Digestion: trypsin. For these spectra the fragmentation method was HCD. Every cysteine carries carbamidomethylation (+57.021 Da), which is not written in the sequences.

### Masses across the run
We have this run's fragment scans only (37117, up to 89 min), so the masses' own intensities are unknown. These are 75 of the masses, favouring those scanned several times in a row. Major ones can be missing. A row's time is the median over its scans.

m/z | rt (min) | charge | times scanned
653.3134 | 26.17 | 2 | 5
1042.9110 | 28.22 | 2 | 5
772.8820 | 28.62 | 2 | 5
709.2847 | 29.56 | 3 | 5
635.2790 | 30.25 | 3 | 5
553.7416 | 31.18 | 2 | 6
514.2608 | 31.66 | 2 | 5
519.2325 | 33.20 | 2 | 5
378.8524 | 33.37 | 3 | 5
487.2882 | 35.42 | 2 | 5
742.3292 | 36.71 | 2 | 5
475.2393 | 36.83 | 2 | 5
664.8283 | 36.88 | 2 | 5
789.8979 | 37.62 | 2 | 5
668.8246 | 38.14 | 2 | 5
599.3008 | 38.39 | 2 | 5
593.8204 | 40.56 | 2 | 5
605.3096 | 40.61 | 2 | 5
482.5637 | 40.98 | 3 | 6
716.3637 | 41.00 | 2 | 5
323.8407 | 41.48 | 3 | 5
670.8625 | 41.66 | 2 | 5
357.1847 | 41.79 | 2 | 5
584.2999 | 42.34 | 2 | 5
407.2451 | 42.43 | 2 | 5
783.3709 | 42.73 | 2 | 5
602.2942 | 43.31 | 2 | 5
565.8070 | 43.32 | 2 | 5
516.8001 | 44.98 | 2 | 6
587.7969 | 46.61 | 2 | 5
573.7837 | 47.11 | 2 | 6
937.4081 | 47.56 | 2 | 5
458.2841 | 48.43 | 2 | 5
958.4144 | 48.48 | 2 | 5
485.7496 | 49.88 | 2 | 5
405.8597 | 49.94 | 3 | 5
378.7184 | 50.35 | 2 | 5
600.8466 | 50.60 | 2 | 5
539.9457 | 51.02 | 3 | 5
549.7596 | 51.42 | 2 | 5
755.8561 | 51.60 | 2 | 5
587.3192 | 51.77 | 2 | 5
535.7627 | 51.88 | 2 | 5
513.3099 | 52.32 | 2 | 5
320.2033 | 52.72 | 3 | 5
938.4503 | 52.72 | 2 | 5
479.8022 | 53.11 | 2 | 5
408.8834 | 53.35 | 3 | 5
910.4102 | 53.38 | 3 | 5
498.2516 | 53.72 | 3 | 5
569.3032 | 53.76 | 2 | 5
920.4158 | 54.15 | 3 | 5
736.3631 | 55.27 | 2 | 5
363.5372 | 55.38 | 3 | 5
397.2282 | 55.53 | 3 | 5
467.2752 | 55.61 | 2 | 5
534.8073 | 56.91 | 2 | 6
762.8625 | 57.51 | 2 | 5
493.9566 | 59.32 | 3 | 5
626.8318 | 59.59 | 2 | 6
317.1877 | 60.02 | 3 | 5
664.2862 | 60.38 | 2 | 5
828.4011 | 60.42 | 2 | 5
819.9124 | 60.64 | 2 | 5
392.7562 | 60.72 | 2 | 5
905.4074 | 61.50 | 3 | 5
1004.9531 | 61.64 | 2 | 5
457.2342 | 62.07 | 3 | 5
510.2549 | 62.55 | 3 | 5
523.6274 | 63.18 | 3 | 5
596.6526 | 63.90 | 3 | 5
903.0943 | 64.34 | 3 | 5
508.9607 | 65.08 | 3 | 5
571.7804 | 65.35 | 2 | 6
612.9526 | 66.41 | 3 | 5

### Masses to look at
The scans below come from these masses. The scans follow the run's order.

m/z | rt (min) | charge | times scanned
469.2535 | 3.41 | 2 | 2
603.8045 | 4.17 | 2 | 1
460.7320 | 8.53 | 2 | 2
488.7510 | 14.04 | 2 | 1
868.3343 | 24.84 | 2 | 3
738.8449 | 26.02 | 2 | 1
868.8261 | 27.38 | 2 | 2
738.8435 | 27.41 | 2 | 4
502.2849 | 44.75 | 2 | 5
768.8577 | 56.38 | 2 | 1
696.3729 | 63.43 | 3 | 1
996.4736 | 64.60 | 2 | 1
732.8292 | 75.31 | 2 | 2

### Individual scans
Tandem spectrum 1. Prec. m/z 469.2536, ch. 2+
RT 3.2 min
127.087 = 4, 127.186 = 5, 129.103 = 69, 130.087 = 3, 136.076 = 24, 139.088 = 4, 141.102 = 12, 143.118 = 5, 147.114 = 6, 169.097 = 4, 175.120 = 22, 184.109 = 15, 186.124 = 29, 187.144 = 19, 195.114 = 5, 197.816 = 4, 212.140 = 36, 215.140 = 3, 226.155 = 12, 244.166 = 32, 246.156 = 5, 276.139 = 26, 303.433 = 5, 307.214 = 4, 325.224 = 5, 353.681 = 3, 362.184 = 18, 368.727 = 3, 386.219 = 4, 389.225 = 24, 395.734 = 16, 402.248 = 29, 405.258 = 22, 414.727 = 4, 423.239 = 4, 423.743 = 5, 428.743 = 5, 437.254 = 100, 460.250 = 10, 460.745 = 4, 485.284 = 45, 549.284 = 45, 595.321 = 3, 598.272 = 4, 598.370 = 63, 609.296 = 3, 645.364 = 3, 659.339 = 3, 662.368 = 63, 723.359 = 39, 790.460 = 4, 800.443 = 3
Candidates, best first:
#1 M(+15.99)KIM(+15.99)GVAR, 85%
Assignments: 175.120 y1, 212.140 b2-CH4SO, 246.156 y2, 276.139 b2, 325.224 b3-CH4SO, 389.225 b3, 395.734 y7++, 402.248 y4, 437.254 parent-CH4SO++, 460.250 parent-H2O++, 460.745 parent-NH3++, 485.284 y5-CH4SO, 549.284 y5, 598.370 y6-CH4SO, 662.368 y6, 790.460 y7

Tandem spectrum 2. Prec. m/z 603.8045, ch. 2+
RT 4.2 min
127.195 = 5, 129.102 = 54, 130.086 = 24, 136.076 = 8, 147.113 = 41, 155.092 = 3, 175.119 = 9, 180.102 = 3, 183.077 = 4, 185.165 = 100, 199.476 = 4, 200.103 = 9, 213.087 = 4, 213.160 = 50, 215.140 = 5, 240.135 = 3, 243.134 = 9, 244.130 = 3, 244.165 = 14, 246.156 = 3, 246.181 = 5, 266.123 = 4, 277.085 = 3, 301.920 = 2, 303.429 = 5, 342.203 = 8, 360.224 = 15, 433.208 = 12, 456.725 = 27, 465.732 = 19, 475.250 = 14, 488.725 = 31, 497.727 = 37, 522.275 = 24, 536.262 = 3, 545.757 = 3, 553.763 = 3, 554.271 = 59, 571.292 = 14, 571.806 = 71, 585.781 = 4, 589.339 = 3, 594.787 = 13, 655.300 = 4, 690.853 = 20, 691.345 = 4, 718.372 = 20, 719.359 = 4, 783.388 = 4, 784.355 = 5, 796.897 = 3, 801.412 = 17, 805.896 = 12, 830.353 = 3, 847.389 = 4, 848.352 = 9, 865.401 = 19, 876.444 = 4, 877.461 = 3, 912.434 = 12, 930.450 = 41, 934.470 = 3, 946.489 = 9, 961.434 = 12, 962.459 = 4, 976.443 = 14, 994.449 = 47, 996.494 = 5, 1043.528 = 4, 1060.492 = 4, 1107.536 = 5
Candidates, best first:
#1 VLEM(+15.99)DKDNVK, 99%
Assignments: 129.102 y1-H2O, 130.086 y1-NH3, 147.113 y1, 185.165 a2, 213.160 b2, 215.140 int LE-CO, 243.134 int LE, 244.130 int DK, 246.181 y2, 277.085 int EM(+15.99), 342.203 b3, 360.224 y3, 433.208 y7++, 465.732 y8-CH4SO++, 475.250 y4, 488.725 y8-H2O++, 497.727 y8++, 522.275 y9-CH4SO++, 545.757 y9-NH3++, 554.271 y9++, 571.806 parent-CH4SO++, 718.372 y6, 783.388 b7-CH4SO, 801.412 y7-CH4SO, 830.353 b7-NH3, 847.389 b7, 865.401 y7, 930.450 y8-CH4SO, 961.434 b8, 976.443 y8-H2O, 994.449 y8, 996.494 b9-CH4SO, 1060.492 b9, 1107.536 y9

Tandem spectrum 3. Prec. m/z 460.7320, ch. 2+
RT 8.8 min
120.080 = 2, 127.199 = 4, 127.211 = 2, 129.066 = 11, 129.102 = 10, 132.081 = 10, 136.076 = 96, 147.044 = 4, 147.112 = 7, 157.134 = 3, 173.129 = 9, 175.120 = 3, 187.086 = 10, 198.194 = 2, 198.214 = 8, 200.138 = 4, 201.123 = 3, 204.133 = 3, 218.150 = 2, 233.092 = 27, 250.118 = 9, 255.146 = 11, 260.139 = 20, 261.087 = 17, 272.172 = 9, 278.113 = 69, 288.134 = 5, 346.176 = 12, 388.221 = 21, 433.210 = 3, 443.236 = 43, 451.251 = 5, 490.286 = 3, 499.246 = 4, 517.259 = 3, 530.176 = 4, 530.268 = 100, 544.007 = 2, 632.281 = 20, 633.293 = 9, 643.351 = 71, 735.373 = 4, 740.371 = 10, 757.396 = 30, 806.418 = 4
Candidates, best first:
#1 YNISGNPR, 99%
Assignments: 136.076 immonium Y, 173.129 int IS-CO, 175.120 y1, 201.123 int IS, 250.118 a2, 255.146 y2-NH3, 261.087 b2-NH3, 272.172 y2, 278.113 b2, 443.236 y4, 530.268 y5, 643.351 y6, 740.371 y7-NH3, 757.396 y7

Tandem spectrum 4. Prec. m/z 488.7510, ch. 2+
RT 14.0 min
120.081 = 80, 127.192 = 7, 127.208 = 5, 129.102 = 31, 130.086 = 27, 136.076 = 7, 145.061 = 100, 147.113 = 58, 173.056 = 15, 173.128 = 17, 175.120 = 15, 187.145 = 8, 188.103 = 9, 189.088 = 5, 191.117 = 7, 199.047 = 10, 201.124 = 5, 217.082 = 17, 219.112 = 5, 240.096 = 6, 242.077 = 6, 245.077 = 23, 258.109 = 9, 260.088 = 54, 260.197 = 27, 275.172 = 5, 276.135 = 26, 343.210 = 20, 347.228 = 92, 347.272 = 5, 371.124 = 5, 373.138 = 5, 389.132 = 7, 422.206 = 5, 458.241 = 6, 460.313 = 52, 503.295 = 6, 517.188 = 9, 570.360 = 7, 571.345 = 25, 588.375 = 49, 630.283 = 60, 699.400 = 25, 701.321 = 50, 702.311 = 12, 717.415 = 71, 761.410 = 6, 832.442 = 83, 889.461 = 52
Candidates, best first:
#1 SGDEQISLK, 99%
Assignments: 129.102 y1-H2O, 130.086 y1-NH3, 145.061 b2, 147.113 y1, 173.056 int GD, 173.128 int IS-CO, 201.124 int IS, 217.082 int DE-CO, 240.096 int EQ-H2O, 242.077 b3-H2O, 245.077 int DE, 258.109 int EQ, 260.088 b3, 260.197 y2, 347.228 y3, 371.124 b4-H2O, 373.138 int DEQ, 389.132 b4, 460.313 y4, 517.188 b5, 570.360 y5-H2O, 571.345 y5-NH3, 588.375 y5, 699.400 y6-H2O, 717.415 y6, 832.442 y7, 889.461 y8

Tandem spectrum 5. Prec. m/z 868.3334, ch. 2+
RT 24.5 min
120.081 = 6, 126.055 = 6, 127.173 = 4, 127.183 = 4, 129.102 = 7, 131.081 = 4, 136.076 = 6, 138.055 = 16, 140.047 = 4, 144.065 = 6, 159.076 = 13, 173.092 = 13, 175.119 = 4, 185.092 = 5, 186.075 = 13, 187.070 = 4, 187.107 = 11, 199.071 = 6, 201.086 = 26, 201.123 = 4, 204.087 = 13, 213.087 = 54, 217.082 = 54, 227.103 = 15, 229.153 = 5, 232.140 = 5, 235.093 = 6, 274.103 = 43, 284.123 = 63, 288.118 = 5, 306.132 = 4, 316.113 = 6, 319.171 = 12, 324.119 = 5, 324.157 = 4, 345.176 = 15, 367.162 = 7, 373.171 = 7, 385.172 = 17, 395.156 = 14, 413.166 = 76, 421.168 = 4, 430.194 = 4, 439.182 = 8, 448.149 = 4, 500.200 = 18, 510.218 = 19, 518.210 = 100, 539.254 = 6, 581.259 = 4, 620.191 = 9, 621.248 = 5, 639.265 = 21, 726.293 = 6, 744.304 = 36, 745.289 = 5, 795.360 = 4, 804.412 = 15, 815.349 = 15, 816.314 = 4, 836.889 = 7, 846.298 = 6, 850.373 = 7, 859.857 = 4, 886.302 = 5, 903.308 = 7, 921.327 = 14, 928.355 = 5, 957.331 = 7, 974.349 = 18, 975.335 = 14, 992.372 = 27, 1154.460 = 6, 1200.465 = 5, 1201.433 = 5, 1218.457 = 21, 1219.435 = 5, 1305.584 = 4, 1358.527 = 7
Candidates, best first:
#1 SADVGDNDM(+15.99)APEPDAES, 99%
Assignments: 131.081 a2, 159.076 b2, 173.092 int AE-CO, 185.092 int PD-CO, 187.070 int AD, 201.086 int AE, 213.087 int PD, 217.082 y2-H2O, 227.103 int PE, 235.093 y2, 274.103 b3, 284.123 int PDA, 288.118 y3-H2O, 306.132 y3, 316.113 int DAE, 324.157 int PEP, 345.176 a4, 373.171 b4, 413.166 int EPDA, 430.194 b5, 439.182 int PEPD, 448.149 int NDM(+15.99)A, 500.200 y5-H2O, 510.218 int PEPDA, 518.210 y5, 639.265 int PEPDAE, 726.293 y7-H2O, 744.304 y7, 815.349 y8, 903.308 b9-H2O, 921.327 b9, 974.349 b10-H2O, 975.335 b10-NH3, 992.372 b10, 1154.460 b12-CH4SO, 1200.465 b12-H2O, 1201.433 b12-NH3, 1218.457 b12

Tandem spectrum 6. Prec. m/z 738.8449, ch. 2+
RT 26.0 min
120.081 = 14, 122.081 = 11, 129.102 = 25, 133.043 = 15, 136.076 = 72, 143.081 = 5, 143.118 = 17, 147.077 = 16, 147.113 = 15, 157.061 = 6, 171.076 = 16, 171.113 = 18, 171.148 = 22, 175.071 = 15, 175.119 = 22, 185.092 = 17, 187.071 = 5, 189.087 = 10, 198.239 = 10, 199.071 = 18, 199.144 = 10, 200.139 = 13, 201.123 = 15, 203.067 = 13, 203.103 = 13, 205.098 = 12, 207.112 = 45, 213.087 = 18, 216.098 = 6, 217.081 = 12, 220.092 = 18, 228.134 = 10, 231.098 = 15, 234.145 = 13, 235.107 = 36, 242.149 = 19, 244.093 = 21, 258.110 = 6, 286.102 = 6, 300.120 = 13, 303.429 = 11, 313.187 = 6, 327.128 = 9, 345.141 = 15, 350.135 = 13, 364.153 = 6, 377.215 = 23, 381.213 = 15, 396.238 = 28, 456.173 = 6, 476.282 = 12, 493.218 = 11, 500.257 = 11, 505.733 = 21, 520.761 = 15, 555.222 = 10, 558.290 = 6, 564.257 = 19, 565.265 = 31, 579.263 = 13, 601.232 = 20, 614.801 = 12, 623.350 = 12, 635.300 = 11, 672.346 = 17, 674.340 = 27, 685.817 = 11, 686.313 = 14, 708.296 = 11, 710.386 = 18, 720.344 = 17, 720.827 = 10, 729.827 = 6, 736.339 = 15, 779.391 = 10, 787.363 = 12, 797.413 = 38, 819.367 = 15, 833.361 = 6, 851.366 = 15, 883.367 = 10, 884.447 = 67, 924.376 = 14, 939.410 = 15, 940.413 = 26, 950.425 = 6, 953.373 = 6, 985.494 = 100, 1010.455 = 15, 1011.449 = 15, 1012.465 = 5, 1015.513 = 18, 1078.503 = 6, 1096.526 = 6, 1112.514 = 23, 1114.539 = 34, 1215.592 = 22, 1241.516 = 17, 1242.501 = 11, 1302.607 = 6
Candidates, best first:
#1 SSTETSSSSFVTTR, 90%
#2 SSTESTSSSFVTTR, 5%
Assignments (top candidate): 120.081 immonium F, 147.077 a2, 157.061 b2-H2O, 175.071 b2, 175.119 y1, 258.110 b3-H2O, 377.215 y3, 476.282 y4, 623.350 y5, 710.386 y6, 797.413 y7, 884.447 y8, 1302.607 y12

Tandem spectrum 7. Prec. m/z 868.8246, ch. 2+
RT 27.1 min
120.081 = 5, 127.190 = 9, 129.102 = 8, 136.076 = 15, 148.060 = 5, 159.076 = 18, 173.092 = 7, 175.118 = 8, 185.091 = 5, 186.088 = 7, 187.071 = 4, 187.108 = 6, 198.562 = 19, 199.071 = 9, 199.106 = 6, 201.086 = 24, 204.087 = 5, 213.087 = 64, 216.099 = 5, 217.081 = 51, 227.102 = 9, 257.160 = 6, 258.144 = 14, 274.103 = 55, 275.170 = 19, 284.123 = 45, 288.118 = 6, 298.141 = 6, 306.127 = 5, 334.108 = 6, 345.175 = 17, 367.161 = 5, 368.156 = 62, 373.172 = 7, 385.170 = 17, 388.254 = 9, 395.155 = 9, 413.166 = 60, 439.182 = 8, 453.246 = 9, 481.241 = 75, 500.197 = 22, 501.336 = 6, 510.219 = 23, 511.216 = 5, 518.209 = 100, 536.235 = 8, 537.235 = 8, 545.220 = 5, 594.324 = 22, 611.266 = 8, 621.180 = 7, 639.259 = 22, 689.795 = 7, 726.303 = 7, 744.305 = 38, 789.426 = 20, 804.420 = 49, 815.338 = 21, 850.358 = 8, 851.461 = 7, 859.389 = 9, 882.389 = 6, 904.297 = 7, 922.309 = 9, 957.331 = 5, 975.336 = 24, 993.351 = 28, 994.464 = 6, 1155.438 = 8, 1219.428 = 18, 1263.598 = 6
Against scan 5, the neutral mass is about 0.98 Da heavier. Shared peaks include that scan's b2, b3, b4, y3, y5, y7 and y8. Shifted by that mass: that scan's b9 to 922.309, b10 to 993.351.
Candidates, best first:
#1 SADVGDN(+0.98)DM(+15.99)APEPDAES, 98%
Assignments: 159.076 b2, 217.081 y2-H2O, 274.103 b3, 284.123 int PDA, 288.118 y3-H2O, 298.141 int APE, 306.127 y3, 334.108 int DM(+15.99)A, 345.175 a4, 373.172 b4, 413.166 int EPDA, 439.182 int PEPD, 500.197 y5-H2O, 510.219 int PEPDA, 518.209 y5, 545.220 b6, 639.259 int PEPDAE, 744.305 y7, 815.338 y8, 904.297 b9-H2O, 922.309 b9, 975.336 b10-H2O, 993.351 b10, 1155.438 b12-CH4SO

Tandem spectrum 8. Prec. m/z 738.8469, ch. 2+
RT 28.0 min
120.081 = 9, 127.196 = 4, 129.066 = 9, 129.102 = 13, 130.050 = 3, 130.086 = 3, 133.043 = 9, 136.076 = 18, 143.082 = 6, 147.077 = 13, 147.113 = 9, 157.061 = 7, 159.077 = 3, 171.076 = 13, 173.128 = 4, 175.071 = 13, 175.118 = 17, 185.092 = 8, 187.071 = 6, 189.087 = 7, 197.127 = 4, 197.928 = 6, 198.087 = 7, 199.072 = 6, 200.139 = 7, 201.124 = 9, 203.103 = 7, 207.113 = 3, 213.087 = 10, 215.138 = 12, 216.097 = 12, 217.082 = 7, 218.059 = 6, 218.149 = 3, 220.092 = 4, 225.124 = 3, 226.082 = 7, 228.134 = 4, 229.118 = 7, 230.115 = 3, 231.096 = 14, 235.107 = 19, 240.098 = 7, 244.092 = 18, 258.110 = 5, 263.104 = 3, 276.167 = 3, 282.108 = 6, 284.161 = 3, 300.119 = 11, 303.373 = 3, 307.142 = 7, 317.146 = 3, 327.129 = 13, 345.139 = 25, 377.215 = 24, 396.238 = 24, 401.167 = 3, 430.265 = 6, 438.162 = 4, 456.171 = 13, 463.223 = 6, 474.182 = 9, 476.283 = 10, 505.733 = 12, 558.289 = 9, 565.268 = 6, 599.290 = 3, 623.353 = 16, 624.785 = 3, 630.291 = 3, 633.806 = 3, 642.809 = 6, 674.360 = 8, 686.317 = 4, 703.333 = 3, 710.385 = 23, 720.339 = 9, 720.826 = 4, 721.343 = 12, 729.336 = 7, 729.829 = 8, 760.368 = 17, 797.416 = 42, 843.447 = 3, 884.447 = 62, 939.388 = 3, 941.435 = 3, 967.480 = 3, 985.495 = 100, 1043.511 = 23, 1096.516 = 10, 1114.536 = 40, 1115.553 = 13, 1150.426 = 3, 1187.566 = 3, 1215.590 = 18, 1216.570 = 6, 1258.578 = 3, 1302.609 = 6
Candidates, best first:
#1 SSTESTSSSFVTTR, 65%
#2 SSTETSSSSFVTTR, 10%
Assignments (top candidate): 120.081 immonium F, 147.077 a2, 157.061 b2-H2O, 175.071 b2, 175.118 y1, 258.110 b3-H2O, 276.167 y2, 377.215 y3, 474.182 b5-H2O, 476.283 y4, 623.353 y5, 642.809 y12-H2O++, 686.317 y13-H2O++, 710.385 y6, 797.416 y7, 884.447 y8, 967.480 y9-H2O, 985.495 y9, 1302.609 y12

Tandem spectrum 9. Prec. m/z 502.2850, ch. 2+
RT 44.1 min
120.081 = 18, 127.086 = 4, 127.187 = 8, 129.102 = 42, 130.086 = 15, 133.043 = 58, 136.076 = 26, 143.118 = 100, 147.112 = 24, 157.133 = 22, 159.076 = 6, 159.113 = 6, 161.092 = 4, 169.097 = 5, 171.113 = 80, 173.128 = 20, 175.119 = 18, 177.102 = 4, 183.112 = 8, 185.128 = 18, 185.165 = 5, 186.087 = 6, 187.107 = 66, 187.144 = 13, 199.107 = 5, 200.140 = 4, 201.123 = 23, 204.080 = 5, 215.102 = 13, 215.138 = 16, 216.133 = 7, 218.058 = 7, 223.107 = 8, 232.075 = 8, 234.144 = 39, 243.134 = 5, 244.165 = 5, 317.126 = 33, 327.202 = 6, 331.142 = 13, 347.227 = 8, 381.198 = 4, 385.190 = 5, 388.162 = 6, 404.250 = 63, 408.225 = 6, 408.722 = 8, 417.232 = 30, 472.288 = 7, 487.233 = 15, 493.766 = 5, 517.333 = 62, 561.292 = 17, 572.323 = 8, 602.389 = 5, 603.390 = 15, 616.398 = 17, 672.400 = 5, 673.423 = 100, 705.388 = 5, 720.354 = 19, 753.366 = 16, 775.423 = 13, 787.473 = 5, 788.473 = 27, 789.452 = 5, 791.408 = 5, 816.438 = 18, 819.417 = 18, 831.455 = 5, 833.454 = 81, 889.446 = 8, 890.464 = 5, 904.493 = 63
Candidates, best first:
#1 VACGVIGISK, 99%
Assignments: 129.102 y1-H2O, 130.086 y1-NH3, 133.043 immonium C(cam), 143.118 a2, 147.112 y1, 171.113 b2, 173.128 int IS-CO, 183.112 int IS-H2O, 201.123 int IS, 204.080 int AC-CO, 216.133 y2-H2O, 218.058 int CG, 232.075 int AC, 234.144 y2, 317.126 int CGV, 327.202 int GVIG, 331.142 b3, 347.227 y3, 388.162 b4, 404.250 y4, 408.225 y8-H2O++, 408.722 y8-NH3++, 417.232 y8++, 487.233 b5, 493.766 parent-NH3++, 517.333 y5, 616.398 y6, 673.423 y7, 816.438 y8-NH3, 833.454 y8, 904.493 y9

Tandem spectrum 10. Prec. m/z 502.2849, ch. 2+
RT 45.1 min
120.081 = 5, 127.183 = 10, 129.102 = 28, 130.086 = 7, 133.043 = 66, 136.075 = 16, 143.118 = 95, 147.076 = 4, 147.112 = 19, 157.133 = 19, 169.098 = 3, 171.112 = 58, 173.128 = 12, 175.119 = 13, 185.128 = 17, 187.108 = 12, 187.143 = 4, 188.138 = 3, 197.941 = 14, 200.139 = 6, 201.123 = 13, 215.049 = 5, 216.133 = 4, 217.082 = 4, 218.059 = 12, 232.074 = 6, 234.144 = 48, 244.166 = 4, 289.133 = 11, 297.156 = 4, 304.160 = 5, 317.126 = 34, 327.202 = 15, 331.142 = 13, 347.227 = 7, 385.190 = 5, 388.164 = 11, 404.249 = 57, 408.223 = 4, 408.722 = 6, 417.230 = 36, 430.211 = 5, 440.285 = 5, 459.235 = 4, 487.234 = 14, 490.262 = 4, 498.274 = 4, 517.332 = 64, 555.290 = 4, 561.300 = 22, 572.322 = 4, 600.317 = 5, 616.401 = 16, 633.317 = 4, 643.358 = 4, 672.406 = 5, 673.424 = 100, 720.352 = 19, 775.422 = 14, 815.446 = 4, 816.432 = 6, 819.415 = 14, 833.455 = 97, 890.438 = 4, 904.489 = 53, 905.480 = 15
The same precursor as scan 9. Shared peaks include scan 9's y3, y4, y5, y6, y7, y8, y8++ and y9.
Candidates, best first:
#1 VACGVIGISK, 99%
Assignments: 129.102 y1-H2O, 130.086 y1-NH3, 133.043 immonium C(cam), 143.118 a2, 147.112 y1, 171.112 b2, 173.128 int IS-CO, 201.123 int IS, 216.133 y2-H2O, 218.059 int CG, 232.074 int AC, 234.144 y2, 317.126 int CGV, 327.202 int GVIG, 331.142 b3, 347.227 y3, 388.164 b4, 404.249 y4, 408.223 y8-H2O++, 417.230 y8++, 430.211 int CGVI, 459.235 a5, 487.234 b5, 517.332 y5, 572.322 a6, 600.317 b6, 616.401 y6, 673.424 y7, 815.446 y8-H2O, 816.432 y8-NH3, 833.455 y8, 904.489 y9

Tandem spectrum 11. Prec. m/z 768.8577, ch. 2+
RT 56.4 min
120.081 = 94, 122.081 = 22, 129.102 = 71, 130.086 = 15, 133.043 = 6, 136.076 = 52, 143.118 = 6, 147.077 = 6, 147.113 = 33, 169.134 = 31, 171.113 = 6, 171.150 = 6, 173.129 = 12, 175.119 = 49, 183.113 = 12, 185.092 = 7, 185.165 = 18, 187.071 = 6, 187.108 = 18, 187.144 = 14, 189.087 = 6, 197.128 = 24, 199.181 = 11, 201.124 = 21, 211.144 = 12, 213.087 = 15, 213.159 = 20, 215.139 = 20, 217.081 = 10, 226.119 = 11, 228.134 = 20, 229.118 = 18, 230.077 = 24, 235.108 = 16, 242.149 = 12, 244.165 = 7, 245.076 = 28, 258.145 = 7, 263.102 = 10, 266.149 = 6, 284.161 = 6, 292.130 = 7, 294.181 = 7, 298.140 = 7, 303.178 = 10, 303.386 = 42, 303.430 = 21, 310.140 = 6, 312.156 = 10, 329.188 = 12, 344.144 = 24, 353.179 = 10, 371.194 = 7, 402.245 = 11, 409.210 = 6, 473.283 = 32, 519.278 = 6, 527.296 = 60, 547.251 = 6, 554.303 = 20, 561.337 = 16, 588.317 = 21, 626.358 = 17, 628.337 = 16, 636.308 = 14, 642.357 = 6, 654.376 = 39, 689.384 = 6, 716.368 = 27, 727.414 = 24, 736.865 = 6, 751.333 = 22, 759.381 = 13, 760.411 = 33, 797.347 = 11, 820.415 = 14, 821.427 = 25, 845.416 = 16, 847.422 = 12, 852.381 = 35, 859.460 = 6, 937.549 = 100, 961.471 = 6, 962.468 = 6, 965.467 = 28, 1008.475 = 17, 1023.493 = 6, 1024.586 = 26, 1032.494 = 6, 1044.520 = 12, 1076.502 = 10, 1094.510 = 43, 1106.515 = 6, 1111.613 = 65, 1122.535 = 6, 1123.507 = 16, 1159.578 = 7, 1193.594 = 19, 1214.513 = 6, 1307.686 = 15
Candidates, best first:
#1 EDVVELTDANFER, 90%
Assignments: 120.081 immonium F, 175.119 y1, 217.081 a2, 245.076 b2, 344.144 b3, 636.308 y5, 751.333 y6, 852.381 y7, 965.467 y8, 1076.502 y9-H2O, 1094.510 y9

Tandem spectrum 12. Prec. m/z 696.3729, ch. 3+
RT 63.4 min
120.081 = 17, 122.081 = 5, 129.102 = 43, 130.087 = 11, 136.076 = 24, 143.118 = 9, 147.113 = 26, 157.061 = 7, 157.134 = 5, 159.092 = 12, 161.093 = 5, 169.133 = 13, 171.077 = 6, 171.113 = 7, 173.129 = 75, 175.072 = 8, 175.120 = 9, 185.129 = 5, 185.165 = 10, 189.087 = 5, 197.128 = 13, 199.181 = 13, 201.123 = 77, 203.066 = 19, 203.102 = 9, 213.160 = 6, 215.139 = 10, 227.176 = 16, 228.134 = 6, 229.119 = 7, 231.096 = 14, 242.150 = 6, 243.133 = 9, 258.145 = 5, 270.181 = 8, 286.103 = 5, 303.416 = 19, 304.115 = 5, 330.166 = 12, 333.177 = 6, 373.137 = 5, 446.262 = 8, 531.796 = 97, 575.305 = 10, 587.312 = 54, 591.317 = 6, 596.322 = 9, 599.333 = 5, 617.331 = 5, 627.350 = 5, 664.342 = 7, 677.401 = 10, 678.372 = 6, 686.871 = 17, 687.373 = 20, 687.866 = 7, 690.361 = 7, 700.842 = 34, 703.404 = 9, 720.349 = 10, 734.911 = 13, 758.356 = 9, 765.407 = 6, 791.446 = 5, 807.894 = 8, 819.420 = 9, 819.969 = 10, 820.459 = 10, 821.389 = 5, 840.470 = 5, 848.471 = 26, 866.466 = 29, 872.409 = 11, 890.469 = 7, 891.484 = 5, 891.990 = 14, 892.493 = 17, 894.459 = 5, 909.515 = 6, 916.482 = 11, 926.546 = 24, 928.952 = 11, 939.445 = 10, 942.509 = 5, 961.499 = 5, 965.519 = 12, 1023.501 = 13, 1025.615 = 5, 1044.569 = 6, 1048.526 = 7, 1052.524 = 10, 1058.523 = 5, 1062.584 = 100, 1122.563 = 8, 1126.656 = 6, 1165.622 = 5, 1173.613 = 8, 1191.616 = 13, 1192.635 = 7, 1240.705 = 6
Candidates, best first:
#1 KDLLELQAQSAAVESTGQAK, 80%
Assignments: 129.102 y1-H2O, 130.087 y1-NH3, 147.113 y1, 201.123 y2-NH3, 591.317 y6, 599.333 b5, 690.361 parent-H2O+++, 720.349 y7, 819.420 y8, 840.470 b7, 890.469 y9, 961.499 y10, 1048.526 y11
Further peaks fit a co-eluting peptide: SLEPVYKELGEK [z=2] - 330.166 b3, 333.177 y3, 446.262 y4, 575.305 y5, 866.466 y7, 1062.584 y9

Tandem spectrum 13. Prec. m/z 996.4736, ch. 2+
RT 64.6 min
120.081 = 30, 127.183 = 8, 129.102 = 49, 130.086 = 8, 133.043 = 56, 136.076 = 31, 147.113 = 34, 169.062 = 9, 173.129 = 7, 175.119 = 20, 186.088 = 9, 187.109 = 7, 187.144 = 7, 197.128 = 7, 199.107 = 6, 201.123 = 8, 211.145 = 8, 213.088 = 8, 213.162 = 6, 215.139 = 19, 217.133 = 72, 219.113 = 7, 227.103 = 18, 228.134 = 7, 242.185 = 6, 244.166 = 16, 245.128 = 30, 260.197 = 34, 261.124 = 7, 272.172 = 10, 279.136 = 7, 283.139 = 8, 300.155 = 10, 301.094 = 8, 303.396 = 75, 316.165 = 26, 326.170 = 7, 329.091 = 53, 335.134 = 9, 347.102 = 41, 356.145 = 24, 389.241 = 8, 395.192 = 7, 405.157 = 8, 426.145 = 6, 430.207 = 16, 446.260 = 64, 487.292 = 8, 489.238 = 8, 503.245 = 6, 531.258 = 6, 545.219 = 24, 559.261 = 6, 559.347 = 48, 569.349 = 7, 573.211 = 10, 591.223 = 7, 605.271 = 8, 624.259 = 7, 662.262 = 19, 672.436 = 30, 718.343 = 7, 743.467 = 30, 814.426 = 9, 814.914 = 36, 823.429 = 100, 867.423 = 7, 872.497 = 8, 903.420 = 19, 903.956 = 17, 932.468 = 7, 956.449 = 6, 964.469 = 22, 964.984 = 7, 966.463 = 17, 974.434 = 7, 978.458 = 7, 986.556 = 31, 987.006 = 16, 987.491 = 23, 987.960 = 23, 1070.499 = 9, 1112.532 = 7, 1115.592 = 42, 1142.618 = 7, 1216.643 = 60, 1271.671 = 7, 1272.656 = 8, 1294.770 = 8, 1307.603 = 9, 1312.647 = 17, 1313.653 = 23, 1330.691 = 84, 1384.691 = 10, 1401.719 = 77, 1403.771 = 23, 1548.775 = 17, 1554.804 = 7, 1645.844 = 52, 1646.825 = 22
Candidates, best first:
#1 EGCPFANTENEALLGEIK, 99%
Assignments: 120.081 immonium F, 129.102 y1-H2O, 130.086 y1-NH3, 133.043 immonium C(cam), 147.113 y1, 169.062 b2-H2O, 186.088 int AN, 217.133 int PF-CO, 219.113 int FA, 242.185 y2-H2O, 245.128 int PF, 260.197 y2, 300.155 int LGE, 316.165 int PFA, 329.091 b3-H2O, 347.102 b3, 389.241 y3, 405.157 int CPF, 426.145 b4-H2O, 430.207 int PFAN, 446.260 y4, 531.258 int PFANT, 559.347 y5, 573.211 b5-H2O, 591.223 b5, 662.262 b6, 672.436 y6, 743.467 y7, 814.426 y15-H2O++, 814.914 y15-NH3++, 823.429 y15++, 872.497 y8, 986.556 y9, 987.960 parent-NH3++, 1115.592 y10, 1216.643 y11, 1313.653 y12-NH3, 1330.691 y12, 1384.691 y13-NH3, 1401.719 y13, 1548.775 y14, 1645.844 y15

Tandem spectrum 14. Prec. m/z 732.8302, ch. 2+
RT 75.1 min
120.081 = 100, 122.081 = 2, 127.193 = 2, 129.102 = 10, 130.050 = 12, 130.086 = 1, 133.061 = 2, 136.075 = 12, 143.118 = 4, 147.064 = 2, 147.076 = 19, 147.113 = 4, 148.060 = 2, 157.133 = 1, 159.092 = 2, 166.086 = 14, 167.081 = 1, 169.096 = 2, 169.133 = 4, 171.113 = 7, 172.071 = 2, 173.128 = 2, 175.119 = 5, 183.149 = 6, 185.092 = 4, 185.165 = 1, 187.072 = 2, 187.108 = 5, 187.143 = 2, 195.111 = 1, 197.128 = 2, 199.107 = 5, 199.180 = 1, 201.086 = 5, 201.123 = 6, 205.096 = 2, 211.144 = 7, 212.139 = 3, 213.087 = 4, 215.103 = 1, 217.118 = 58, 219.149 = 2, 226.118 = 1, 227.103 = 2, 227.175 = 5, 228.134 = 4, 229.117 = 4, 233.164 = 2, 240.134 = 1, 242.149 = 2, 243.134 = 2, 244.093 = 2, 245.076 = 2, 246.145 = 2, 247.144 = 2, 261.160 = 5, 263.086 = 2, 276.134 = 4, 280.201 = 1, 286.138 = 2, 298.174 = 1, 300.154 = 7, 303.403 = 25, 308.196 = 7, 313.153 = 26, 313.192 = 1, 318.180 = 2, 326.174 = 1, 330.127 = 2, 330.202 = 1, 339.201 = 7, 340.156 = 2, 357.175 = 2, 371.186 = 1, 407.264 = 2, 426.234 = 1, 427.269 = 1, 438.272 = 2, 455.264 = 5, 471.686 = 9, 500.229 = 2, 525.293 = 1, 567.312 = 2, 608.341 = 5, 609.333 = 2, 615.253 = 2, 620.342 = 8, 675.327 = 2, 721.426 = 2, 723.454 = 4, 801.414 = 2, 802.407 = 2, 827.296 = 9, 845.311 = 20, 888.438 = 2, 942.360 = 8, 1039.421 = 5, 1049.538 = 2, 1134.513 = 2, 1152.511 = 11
Candidates, best first:
#1 VAEEADDDPPLFF, 99%
Assignments: 120.081 immonium F, 143.118 a2, 166.086 y1, 171.113 b2, 300.154 b3, 308.196 int PPL, 313.153 y2, 330.127 int AEE, 426.234 y3, 455.264 int PPLF, 500.229 b5, 615.253 b6, 620.342 y5, 827.296 b8-H2O, 845.311 b8, 942.360 b9, 1039.421 b10, 1134.513 b11-H2O, 1152.511 b11

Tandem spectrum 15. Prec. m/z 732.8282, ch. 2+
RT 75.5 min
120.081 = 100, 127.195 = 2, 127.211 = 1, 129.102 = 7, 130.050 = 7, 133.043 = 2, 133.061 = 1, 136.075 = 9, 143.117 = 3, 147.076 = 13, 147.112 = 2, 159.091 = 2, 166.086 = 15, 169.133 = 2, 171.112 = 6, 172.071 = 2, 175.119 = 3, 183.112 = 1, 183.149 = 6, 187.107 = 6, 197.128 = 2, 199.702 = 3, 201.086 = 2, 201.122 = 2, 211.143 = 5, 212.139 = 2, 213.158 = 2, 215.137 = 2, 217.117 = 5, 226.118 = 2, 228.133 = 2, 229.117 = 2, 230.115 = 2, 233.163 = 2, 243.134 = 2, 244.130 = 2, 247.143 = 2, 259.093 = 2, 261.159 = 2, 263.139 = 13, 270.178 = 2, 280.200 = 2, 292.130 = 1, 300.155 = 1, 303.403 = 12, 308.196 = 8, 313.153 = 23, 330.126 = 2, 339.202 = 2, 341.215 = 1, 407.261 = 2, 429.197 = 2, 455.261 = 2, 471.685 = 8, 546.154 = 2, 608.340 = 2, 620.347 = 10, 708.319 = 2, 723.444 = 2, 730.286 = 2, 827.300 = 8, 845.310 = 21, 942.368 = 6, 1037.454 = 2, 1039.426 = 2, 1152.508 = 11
Same precursor as scan 14 and at about the same time. Shared peaks include scan 14's b3, b8, b9, b10, b11, y1, y2 and y5.
Candidates, best first:
#1 VAEEADDDPPLFF, 99%
Assignments: 120.081 immonium F, 143.117 a2, 166.086 y1, 171.112 b2, 183.149 int PL-CO, 201.086 int AE, 211.143 int PL, 233.163 int LF-CO, 259.093 int EE, 261.159 int LF, 300.155 b3, 308.196 int PPL, 313.153 y2, 429.197 b4, 455.261 int PPLF, 620.347 y5, 730.286 b7, 827.300 b8-H2O, 845.310 b8, 942.368 b9, 1039.426 b10, 1152.508 b11

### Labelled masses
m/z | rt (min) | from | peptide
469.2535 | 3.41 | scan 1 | M(+15.99)KIM(+15.99)GVAR
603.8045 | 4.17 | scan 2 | VLEM(+15.99)DKDNVK
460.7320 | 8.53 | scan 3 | YNISGNPR
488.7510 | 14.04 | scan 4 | SGDEQISLK
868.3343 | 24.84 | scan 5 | SADVGDNDM(+15.99)APEPDAES
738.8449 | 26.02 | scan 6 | SSTETSSSSFVTTR
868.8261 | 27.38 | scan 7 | SADVGDN(+0.98)DM(+15.99)APEPDAES
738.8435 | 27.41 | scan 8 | SSTESTSSSFVTTR (uncertain)
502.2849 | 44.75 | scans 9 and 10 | VACGVIGISK
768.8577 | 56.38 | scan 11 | EDVVELTDANFER
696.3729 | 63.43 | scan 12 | KDLLELQAQSAAVESTGQAK (uncertain)
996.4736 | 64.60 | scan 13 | EGCPFANTENEALLGEIK
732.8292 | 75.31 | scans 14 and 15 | VAEEADDDPPLFF